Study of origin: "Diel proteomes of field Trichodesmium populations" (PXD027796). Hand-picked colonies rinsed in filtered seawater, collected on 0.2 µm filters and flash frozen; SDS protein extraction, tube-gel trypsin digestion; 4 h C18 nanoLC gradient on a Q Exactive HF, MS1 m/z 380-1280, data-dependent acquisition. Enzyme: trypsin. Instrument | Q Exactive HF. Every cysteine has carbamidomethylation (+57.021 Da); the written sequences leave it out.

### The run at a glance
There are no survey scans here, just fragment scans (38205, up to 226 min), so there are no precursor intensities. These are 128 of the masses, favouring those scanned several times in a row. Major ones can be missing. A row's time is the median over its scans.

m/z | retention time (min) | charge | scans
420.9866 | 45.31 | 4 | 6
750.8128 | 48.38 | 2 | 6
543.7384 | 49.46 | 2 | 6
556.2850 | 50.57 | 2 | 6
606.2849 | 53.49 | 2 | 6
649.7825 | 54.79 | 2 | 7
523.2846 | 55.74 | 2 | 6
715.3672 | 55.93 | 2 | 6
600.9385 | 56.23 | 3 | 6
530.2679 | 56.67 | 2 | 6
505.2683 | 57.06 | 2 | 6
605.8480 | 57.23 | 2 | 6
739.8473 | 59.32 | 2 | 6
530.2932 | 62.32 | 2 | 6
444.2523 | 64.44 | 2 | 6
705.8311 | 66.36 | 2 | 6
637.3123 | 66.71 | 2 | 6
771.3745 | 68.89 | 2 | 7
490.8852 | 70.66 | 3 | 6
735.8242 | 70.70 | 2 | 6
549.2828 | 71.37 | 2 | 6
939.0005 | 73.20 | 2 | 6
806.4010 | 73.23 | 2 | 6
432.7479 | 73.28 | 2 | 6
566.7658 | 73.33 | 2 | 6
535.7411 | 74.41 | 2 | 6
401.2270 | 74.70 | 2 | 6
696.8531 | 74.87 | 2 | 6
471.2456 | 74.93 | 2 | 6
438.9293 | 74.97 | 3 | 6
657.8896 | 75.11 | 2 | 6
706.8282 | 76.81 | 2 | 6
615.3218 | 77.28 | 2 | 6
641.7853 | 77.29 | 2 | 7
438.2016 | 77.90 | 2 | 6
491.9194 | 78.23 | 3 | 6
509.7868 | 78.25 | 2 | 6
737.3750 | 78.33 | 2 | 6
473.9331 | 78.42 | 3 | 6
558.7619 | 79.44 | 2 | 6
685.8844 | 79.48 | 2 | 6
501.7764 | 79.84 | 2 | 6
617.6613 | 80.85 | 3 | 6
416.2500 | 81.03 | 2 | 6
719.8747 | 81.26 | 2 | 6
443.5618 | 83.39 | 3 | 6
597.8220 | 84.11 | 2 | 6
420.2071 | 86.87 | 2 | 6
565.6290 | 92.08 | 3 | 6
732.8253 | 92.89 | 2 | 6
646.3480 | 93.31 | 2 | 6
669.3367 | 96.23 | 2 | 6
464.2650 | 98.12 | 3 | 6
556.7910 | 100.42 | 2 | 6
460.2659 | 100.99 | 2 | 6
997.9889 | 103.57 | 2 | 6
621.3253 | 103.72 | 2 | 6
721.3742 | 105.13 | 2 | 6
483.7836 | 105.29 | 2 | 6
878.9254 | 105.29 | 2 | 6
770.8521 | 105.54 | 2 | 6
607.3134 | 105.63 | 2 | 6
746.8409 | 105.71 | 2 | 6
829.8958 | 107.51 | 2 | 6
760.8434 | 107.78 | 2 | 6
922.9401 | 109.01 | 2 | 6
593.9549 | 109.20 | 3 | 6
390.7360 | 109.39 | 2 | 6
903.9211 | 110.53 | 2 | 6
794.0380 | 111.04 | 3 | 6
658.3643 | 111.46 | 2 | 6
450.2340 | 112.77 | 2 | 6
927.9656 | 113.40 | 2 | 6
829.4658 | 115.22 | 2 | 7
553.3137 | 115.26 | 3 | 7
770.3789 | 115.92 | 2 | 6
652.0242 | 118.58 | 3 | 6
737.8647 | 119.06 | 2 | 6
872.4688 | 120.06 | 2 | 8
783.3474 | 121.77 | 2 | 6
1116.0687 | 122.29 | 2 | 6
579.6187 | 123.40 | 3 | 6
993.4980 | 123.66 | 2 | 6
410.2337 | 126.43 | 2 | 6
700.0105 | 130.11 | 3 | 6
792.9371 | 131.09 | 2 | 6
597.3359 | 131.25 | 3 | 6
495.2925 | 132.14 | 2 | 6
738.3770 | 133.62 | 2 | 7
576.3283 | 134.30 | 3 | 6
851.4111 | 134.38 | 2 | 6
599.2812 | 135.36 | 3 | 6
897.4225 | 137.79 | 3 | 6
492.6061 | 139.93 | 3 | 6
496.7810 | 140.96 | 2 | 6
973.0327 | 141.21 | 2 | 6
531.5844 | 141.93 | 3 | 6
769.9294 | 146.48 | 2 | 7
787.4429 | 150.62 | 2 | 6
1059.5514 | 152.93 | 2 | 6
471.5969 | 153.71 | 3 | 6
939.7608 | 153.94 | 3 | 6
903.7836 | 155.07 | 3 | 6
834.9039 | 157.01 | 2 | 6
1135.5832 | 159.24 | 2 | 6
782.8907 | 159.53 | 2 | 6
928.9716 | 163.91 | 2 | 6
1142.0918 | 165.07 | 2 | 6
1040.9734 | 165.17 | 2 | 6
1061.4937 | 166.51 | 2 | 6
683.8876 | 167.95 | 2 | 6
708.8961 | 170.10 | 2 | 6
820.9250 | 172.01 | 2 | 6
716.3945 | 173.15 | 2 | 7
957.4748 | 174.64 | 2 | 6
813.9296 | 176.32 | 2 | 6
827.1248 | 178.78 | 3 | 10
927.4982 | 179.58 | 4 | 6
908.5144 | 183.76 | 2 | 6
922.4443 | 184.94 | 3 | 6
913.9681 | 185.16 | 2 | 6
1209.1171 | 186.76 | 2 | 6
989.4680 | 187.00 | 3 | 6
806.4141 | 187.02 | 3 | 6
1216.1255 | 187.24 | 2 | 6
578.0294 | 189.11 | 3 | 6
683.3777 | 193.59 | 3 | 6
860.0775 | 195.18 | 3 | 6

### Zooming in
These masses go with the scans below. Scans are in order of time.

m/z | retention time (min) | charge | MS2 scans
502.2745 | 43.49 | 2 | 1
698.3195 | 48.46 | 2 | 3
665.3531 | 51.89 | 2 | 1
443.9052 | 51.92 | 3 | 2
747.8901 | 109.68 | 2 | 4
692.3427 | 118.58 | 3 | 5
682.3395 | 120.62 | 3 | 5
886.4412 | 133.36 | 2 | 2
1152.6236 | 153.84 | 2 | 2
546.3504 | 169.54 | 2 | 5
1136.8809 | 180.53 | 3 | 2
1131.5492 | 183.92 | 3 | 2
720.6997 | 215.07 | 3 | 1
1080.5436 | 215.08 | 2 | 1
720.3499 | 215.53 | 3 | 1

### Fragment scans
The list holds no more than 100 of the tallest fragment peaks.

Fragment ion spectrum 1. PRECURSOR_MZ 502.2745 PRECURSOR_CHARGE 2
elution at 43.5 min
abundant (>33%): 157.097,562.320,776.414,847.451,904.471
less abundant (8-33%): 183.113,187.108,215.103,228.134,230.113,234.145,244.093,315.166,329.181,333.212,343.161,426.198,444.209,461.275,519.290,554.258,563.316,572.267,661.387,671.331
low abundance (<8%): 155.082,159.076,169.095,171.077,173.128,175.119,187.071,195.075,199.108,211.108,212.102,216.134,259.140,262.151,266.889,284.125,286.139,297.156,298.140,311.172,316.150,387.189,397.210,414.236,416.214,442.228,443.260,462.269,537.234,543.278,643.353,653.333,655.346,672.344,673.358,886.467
Rank 1: VGADVTQVSK [99%]
Interpreted peaks:
- b2, 157.097
- internal AD-CO, 159.076
- internal VS-H2O, 169.095
- internal AD, 187.071
- internal VS, 187.108
- internal TQ-H2O, 212.102
- internal DV, 215.103
- y2-H2O, 216.134
- b3, 228.134
- internal TQ, 230.113
- y2, 234.145
- internal GAD, 244.093
- internal ADV, 286.139
- internal DVT-H2O, 298.140
- internal VTQ-H2O, 311.172
- a4, 315.166
- internal DVT, 316.150
- internal VTQ, 329.181
- y3, 333.212
- b4, 343.161
- internal ADVT, 387.189
- a5, 414.236
- internal TQVS, 416.214
- b5, 442.228
- y4-H2O, 443.260
- internal DVTQ, 444.209
- y4, 461.275
- b6, 543.278
- y5, 562.320
- y6, 661.387
- b7, 671.331
- y7, 776.414
- y8, 847.451
- y9-H2O, 886.467
- y9, 904.471

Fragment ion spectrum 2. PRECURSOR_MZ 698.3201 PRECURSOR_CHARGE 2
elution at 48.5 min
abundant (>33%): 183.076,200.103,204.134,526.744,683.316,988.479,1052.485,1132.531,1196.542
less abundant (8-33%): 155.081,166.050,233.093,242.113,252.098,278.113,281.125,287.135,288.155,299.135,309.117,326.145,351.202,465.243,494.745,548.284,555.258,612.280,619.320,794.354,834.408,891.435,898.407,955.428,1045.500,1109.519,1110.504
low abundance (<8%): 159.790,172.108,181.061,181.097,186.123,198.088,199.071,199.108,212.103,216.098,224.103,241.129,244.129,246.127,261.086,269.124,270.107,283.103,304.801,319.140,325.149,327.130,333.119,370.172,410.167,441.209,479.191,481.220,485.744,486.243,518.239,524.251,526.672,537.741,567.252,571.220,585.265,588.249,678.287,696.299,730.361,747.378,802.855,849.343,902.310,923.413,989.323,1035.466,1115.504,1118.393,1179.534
Rank 1: AQSGPGSQAM[+15.9949]NFGK [99%]
Interpreted peaks:
- internal GP, 155.081
- a2, 172.108
- b2-NH3, 183.076
- y2-H2O, 186.123
- internal QS-H2O, 198.088
- b2, 200.103
- y2, 204.134
- internal GPG, 212.103
- internal QS, 216.098
- internal SGP-H2O, 224.103
- internal SGP, 242.113
- b3-H2O, 269.124
- b3-NH3, 270.107
- b3, 287.135
- internal SGPG, 299.135
- internal NFG, 319.140
- b4-H2O, 326.145
- b4-NH3, 327.130
- y3, 351.202
- internal QSGP, 370.172
- b5, 441.209
- y4, 465.243
- y10-CH4SO²⁺, 494.745
- y10²⁺, 526.744
- y5-CH4SO, 548.284
- y11²⁺, 555.258
- b7-H2O, 567.252
- b7, 585.265
- y5, 612.280
- y6-CH4SO, 619.320
- y6, 683.316
- b8-NH3, 696.299
- y7-CH4SO, 747.378
- y7-NH3, 794.354
- y8-CH4SO, 834.408
- y9-CH4SO, 891.435
- y8, 898.407
- y9, 955.428
- y10-CH4SO, 988.479
- y11-CH4SO, 1045.500
- y10, 1052.485
- y12-CH4SO, 1132.531
- y12, 1196.542

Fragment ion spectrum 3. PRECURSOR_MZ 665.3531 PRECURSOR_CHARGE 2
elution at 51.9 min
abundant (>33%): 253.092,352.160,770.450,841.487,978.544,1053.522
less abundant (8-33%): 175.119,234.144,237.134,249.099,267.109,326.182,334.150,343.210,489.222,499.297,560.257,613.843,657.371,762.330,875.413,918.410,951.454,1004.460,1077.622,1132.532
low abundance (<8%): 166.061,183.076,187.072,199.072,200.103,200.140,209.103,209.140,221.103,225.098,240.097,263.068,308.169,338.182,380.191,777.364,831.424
Rank 1: DHVHALSAGVPAR [99%]
Interpreted peaks:
- y1, 175.119
- internal HA, 209.103
- internal HV-CO, 209.140
- a2, 225.098
- internal HV, 237.134
- b2, 253.092
- internal VHA, 308.169
- y3-NH3, 326.182
- b3-H2O, 334.150
- y3, 343.210
- b3, 352.160
- b4, 489.222
- y5, 499.297
- b5, 560.257
- y7, 657.371
- y8, 770.450
- b8, 831.424
- y9, 841.487
- y10, 978.544
- y11, 1077.622

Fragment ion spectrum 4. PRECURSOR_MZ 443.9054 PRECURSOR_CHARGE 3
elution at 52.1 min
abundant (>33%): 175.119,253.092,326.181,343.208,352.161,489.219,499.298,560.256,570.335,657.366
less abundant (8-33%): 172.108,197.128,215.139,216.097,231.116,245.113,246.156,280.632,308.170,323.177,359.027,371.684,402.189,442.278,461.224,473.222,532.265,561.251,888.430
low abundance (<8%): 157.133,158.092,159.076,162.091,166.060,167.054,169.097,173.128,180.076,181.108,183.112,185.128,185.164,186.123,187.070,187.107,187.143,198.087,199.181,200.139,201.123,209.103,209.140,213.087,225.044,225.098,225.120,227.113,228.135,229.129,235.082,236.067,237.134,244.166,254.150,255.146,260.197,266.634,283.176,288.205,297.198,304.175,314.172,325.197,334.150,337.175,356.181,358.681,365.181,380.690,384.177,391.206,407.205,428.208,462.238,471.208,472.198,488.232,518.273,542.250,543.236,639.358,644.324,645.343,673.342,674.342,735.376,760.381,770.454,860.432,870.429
The same neutral mass as scan 3, at another charge and at about the same time. The peaks in common include that scan's b3, b4, b5, y1, y3, y5, y7 and y8.
Rank 1: DHVHALSAGVPAR [99%]
Interpreted peaks:
- internal AL-CO, 157.133
- y1-NH3, 158.092
- internal SA, 159.076
- internal PA, 169.097
- y3²⁺, 172.108
- internal LS-CO, 173.128
- y1, 175.119
- internal HA-CO, 181.108
- internal LS-H2O, 183.112
- internal AL, 185.128
- internal VP, 197.128
- internal SAG-H2O, 198.087
- internal LS, 201.123
- internal HA, 209.103
- internal HV-CO, 209.140
- internal SAG, 216.097
- a2, 225.098
- internal AGV, 228.135
- y2-NH3, 229.129
- b2-H2O, 235.082
- internal HV, 237.134
- b4²⁺, 245.113
- y2, 246.156
- b2, 253.092
- internal GVP, 254.150
- b5²⁺, 280.632
- internal VHA, 308.170
- y3-H2O, 325.197
- y3-NH3, 326.181
- b3-H2O, 334.150
- b6²⁺, 337.175
- y3, 343.208
- b3, 352.161
- b7-H2O²⁺, 371.684
- b7²⁺, 380.690
- b8-H2O²⁺, 407.205
- y4, 442.278
- a4, 461.224
- b4-H2O, 471.208
- b4, 489.219
- y5, 499.298
- a5, 532.265
- b5-H2O, 542.250
- b5, 560.256
- y6, 570.335
- y7-H2O, 639.358
- a6, 645.343
- y7, 657.366
- b6, 673.342
- y8, 770.454
- a9, 860.432
- b9, 888.430

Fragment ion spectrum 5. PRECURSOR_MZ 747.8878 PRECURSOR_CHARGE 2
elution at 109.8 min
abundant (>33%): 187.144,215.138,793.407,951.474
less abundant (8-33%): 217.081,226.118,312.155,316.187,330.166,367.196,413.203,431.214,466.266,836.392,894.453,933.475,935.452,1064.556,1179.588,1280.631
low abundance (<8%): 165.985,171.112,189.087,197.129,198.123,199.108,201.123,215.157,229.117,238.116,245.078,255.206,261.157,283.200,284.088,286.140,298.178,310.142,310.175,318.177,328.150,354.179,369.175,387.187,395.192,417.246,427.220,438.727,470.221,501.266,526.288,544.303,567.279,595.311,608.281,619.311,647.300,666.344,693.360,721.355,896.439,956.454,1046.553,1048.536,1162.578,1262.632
Rank 1: TLSELGTPTEVGYK [99%]
Interpreted peaks:
- internal LG, 171.112
- a2, 187.144
- internal SE-CO, 189.087
- b2-H2O, 197.129
- internal TP, 199.108
- internal LS, 201.123
- b2, 215.138
- internal SE, 217.081
- internal EV, 229.117
- internal EVG, 286.140
- y2, 310.175
- internal LSE-H2O, 312.155
- internal PTE, 328.150
- internal LSE, 330.166
- y3, 367.196
- internal SELG, 387.187
- b4-H2O, 413.203
- internal PTEV, 427.220
- b4, 431.214
- y8-H2O²⁺, 438.727
- y4, 466.266
- b5-H2O, 526.288
- y5, 595.311
- internal PTEVGY, 647.300
- y7, 793.407
- y8, 894.453
- y9, 951.474
- y10-H2O, 1046.553
- y10, 1064.556
- y12-H2O, 1262.632
- y12, 1280.631

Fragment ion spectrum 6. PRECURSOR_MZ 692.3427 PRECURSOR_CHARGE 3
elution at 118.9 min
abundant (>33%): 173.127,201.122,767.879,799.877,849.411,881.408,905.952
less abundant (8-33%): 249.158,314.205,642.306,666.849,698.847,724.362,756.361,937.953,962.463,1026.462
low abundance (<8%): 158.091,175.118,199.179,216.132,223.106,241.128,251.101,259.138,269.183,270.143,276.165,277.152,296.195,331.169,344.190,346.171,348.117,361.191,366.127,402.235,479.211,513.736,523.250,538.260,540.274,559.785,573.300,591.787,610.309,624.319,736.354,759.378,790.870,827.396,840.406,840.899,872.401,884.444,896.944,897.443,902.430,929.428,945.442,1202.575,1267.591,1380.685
Rank 1: no confident match

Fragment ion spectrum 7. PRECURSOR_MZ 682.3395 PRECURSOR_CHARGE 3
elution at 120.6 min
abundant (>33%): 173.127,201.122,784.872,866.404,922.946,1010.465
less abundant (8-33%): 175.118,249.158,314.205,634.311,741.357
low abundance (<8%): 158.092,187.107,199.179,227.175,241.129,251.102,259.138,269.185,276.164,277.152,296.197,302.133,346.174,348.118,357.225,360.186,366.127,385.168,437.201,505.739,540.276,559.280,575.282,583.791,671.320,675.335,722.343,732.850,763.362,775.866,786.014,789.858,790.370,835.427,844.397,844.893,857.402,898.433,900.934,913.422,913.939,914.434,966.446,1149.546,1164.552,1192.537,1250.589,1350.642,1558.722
Rank 1: SLLYSDITRPGGNMYTTR [90%]
Interpreted peaks:
- y1-NH3, 158.092
- a2, 173.127
- y1, 175.118
- internal LL-CO, 199.179
- b2, 201.122
- internal LL, 227.175
- internal LY-CO, 249.158
- internal YS, 251.102
- y2-NH3, 259.138
- y2, 276.164
- internal LY, 277.152
- b3-H2O, 296.197
- b3, 314.205
- internal YSD-H2O, 348.118
- y3-NH3, 360.186
- internal YSD, 366.127
- y4, 540.276
- y5, 671.320
- y12-NH3²⁺, 675.335
- y13-NH3²⁺, 732.850
- y13²⁺, 741.357
- y14-H2O²⁺, 775.866
- y14²⁺, 784.872
- y15-H2O²⁺, 857.402
- y15²⁺, 866.404
- y16-H2O²⁺, 913.939
- y16-NH3²⁺, 914.434
- y16²⁺, 922.946

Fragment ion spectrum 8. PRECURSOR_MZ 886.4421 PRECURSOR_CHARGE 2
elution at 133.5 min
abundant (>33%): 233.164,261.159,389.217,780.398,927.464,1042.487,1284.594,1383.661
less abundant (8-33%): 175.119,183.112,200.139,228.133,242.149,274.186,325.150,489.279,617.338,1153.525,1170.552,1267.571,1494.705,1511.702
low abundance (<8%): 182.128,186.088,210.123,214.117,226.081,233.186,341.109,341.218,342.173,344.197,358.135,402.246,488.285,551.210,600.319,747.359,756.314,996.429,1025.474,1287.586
Rank 1: FIQVNQDFYQSQVR [99%]
Interpreted peaks:
- y1, 175.119
- internal QV-CO, 200.139
- internal VN, 214.117
- internal QV, 228.133
- a2, 233.164
- internal IQ, 242.149
- b2, 261.159
- y2, 274.186
- internal IQV, 341.218
- internal NQD, 358.135
- b3, 389.217
- y3, 402.246
- b4, 488.285
- y4, 489.279
- y5, 617.338
- y12-H2O²⁺, 747.359
- y6, 780.398
- y7, 927.464
- y8-NH3, 1025.474
- y8, 1042.487
- y9-NH3, 1153.525
- y9, 1170.552
- y10-NH3, 1267.571
- y10, 1284.594
- y11, 1383.661
- y12-NH3, 1494.705
- y12, 1511.702

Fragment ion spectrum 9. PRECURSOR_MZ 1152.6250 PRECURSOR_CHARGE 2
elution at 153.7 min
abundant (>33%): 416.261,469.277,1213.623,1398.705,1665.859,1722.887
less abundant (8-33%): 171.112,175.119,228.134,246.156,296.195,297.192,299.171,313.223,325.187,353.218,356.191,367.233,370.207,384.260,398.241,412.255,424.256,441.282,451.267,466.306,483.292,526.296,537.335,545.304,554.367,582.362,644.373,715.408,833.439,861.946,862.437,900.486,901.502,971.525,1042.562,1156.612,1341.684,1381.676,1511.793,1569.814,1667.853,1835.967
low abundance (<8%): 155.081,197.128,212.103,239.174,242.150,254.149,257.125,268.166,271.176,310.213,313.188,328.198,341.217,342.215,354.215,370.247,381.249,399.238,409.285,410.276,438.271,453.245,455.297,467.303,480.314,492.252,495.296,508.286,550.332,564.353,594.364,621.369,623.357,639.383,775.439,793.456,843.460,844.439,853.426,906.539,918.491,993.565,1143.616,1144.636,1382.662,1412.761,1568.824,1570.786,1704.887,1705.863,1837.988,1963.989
Rank 1: AVGLGAIGPGIGQGNAAGQAVEGIAR [99%]
Interpreted peaks:
- internal GP, 155.081
- b2, 171.112
- y1, 175.119
- internal GPG, 212.103
- b3, 228.134
- internal LGA, 242.150
- y2, 246.156
- internal NAA, 257.125
- internal IGP, 268.166
- internal IGQ, 299.171
- a4, 313.223
- internal IGPG, 325.187
- b4, 341.217
- y3-NH3, 342.215
- internal GIGQ, 356.191
- a5, 370.247
- b5, 398.241
- y4-NH3, 399.238
- y4, 416.261
- a6, 441.282
- b6-H2O, 451.267
- internal PGIGQ, 453.245
- b6, 469.277
- y5, 545.304
- a7, 554.367
- b7-H2O, 564.353
- b7, 582.362
- b8-H2O, 621.369
- b8, 639.383
- y6, 644.373
- y7, 715.408
- b10-H2O, 775.439
- b10, 793.456
- y18²⁺, 833.439
- y8, 843.460
- y19-NH3²⁺, 853.426
- y19²⁺, 861.946
- y9, 900.486
- b11, 906.539
- y20²⁺, 918.491
- y10, 971.525
- y11, 1042.562
- precursor-H2O²⁺, 1143.616
- y12, 1156.612
- y13, 1213.623
- y14, 1341.684
- y15-NH3, 1381.676
- y15, 1398.705
- y16, 1511.793
- y17, 1568.824
- y18, 1665.859
- y19-H2O, 1704.887
- y19-NH3, 1705.863
- y19, 1722.887
- y20, 1835.967

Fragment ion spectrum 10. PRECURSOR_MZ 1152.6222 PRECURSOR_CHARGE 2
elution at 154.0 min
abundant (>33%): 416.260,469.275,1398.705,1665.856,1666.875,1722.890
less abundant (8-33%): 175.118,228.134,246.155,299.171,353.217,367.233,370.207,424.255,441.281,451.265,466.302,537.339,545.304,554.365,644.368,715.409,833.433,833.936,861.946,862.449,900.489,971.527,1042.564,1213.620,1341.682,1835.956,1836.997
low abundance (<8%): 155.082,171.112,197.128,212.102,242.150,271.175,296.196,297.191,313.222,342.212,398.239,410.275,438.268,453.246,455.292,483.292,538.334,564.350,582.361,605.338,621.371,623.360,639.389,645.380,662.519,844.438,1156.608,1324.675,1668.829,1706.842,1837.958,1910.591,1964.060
Same precursor as scan 9 and at about the same time. Shared peaks include that scan's y13, y14, y15, y18, y18²⁺, y19, y19²⁺ and y20.
Rank 1: AVGLGAIGPGIGQGNAAGQAVEGIAR [99%]
Interpreted peaks:
- internal GP, 155.082
- b2, 171.112
- y1, 175.118
- internal GPG, 212.102
- b3, 228.134
- internal LGA, 242.150
- y2, 246.155
- internal IGQ, 299.171
- y3-NH3, 342.212
- b5, 398.239
- y4, 416.260
- a6, 441.281
- b6-H2O, 451.265
- internal PGIGQ, 453.246
- b6, 469.275
- y5, 545.304
- a7, 554.365
- b7-H2O, 564.350
- b7, 582.361
- b8-H2O, 621.371
- b8, 639.389
- y6, 644.368
- y7, 715.409
- y18²⁺, 833.433
- y18²⁺ 13C, 833.936
- y19²⁺, 861.946
- y19²⁺ 13C, 862.449
- y9, 900.489
- y10, 971.527
- y11, 1042.564
- y12, 1156.608
- y13, 1213.620
- y14-NH3, 1324.675
- y14, 1341.682
- y15, 1398.705
- y18, 1665.856
- y19, 1722.890
- y20, 1835.956

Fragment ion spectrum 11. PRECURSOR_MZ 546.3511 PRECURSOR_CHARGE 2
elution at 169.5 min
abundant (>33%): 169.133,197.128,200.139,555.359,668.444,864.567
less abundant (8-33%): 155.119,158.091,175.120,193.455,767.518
Rank 1: NIPVLGILPR [99%]
Interpreted peaks:
- y1-NH3, 158.091
- internal PV-CO, 169.133
- y1, 175.120
- internal PV, 197.128
- a2, 200.139
- y5, 555.359
- y6, 668.444
- y7, 767.518
- y8, 864.567

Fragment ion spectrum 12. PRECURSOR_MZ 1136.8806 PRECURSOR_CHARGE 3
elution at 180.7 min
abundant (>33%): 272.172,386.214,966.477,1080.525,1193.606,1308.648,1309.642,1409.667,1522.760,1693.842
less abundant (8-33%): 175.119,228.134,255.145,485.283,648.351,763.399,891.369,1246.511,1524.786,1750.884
Rank 1: AAEYM[+15.9949]THAPNGSINSVGGIITDINGFNYVNPR [90%]
Interpreted peaks:
- y1, 175.119
- internal IN, 228.134
- y2-NH3, 255.145
- y2, 272.172
- y3, 386.214
- y4, 485.283
- y5, 648.351
- b8, 891.369
- y8, 966.477
- y9, 1080.525
- y10, 1193.606
- b12, 1246.511
- y11, 1308.648
- y11 13C, 1309.642
- y12, 1409.667
- y13, 1522.760

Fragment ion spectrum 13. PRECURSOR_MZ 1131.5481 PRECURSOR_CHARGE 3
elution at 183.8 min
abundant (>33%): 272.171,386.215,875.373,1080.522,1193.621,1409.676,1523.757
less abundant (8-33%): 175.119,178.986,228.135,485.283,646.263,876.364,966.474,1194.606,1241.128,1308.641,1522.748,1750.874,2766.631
Relative to scan 12, this peptide measures about 16.00 Da lighter. Recurring here: scan 12's y3, y4, y8, y9, y10, y11, y12 and y13. Shifted by that mass: scan 12's b8 to 875.373.
Rank 1: AAEYMTHAPNGSINSVGGIITDINGFNYVNPR [90%]
Interpreted peaks:
- y1, 175.119
- internal IN, 228.135
- y2, 272.171
- y3, 386.215
- y4, 485.283
- b8, 875.373
- y8, 966.474
- y9, 1080.522
- y10, 1193.621
- y11, 1308.641
- y12, 1409.676
- y13, 1522.748

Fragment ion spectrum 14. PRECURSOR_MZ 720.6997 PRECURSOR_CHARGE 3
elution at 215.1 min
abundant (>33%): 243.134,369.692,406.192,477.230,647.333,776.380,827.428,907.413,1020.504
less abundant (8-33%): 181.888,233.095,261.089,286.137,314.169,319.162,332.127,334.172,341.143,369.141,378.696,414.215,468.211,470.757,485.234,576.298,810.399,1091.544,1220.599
Rank 1: QADAVLSAALEAIMEAVASGDK [99%]
Interpreted peaks:
- internal ME-CO, 233.095
- internal LE, 243.134
- internal ME, 261.089
- internal ALE, 314.169
- y3, 319.162
- internal MEA, 332.127
- b4-NH3, 369.141
- y4, 406.192
- b5-NH3, 468.211
- y5, 477.230
- b5, 485.234
- y6, 576.298
- y7, 647.333
- y8, 776.380
- b9-NH3, 810.399
- b9, 827.428
- y9, 907.413
- y10, 1020.504
- y11, 1091.544
- y12, 1220.599

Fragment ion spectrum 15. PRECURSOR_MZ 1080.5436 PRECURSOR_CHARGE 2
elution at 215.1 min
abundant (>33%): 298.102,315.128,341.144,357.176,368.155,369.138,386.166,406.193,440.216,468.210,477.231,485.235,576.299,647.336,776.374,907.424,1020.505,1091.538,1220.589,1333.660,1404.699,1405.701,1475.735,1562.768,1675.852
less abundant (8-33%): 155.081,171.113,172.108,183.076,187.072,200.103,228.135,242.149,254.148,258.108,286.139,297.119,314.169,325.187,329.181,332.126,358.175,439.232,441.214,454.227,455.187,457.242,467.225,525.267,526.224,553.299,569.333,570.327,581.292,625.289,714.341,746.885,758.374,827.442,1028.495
Same neutral mass as scan 14, in a different charge state and at about the same time. Recurring here: that scan's y5, y6, y7, y8, y9, y10, y11 and y12.
Rank 1: QADAVLSAALEAIMEAVASGDK [99%]
Interpreted peaks:
- internal AV, 171.113
- a2, 172.108
- b2-NH3, 183.076
- internal AD, 187.072
- b2, 200.103
- internal AVA, 242.149
- internal ADA, 258.108
- internal DAV, 286.139
- b3-H2O, 297.119
- b3-NH3, 298.102
- internal ALE, 314.169
- b3, 315.128
- internal AVAS, 329.181
- internal MEA, 332.126
- internal ADAV, 357.176
- a4, 358.175
- b4-H2O, 368.155
- b4-NH3, 369.138
- b4, 386.166
- y4, 406.193
- a5, 457.242
- b5-H2O, 467.225
- b5-NH3, 468.210
- y5, 477.231
- b5, 485.235
- y6, 576.299
- b6-NH3, 581.292
- y7, 647.336
- y8-H2O, 758.374
- y8, 776.374
- y9, 907.424
- y10, 1020.505
- y11, 1091.538
- y12, 1220.589
- y13, 1333.660
- y14, 1404.699
- y14 13C, 1405.701
- y15, 1475.735
- y16, 1562.768
- y17, 1675.852

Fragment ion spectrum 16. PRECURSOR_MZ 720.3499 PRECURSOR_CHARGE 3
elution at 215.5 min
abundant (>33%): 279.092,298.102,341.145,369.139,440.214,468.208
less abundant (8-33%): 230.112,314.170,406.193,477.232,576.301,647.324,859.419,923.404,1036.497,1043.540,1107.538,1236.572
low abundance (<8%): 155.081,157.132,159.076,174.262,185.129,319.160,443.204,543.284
Against scan 15, this peptide measures about 1.04 Da lighter. Recurring here: that scan's y4, y5 and y6.
Rank 1: [-17.0265]-QADAVLSAALEAIM[+15.9949]EAVASGDK [90%]
Interpreted peaks:
- a2, 155.081
- internal AL-CO, 157.132
- internal SA, 159.076
- internal AL, 185.129
- y5-H2O²⁺, 230.112
- b3, 298.102
- internal ALE, 314.170
- y3, 319.160
- a4, 341.145
- b4, 369.139
- y4, 406.193
- a5, 440.214
- b5, 468.208
- y5, 477.232
- y6, 576.301
- y9-CH4SO, 859.419
- y9, 923.404
- y10, 1036.497
- y11-CH4SO, 1043.540
- y11, 1107.538
- y12, 1236.572

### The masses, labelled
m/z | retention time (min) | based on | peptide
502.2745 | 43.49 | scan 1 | VGADVTQVSK
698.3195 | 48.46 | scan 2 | AQSGPGSQAM[+15.9949]NFGK
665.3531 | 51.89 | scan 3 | DHVHALSAGVPAR
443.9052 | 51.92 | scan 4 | DHVHALSAGVPAR
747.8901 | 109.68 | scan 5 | TLSELGTPTEVGYK
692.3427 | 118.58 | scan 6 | no label
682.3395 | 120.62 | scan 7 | SLLYSDITRPGGNMYTTR
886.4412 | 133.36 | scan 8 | FIQVNQDFYQSQVR
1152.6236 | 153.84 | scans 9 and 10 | AVGLGAIGPGIGQGNAAGQAVEGIAR
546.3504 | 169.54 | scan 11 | NIPVLGILPR
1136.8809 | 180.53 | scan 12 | AAEYM[+15.9949]THAPNGSINSVGGIITDINGFNYVNPR
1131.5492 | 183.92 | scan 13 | AAEYMTHAPNGSINSVGGIITDINGFNYVNPR
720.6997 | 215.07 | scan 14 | QADAVLSAALEAIMEAVASGDK
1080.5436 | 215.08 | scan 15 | QADAVLSAALEAIMEAVASGDK
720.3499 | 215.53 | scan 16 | [-17.0265]-QADAVLSAALEAIM[+15.9949]EAVASGDK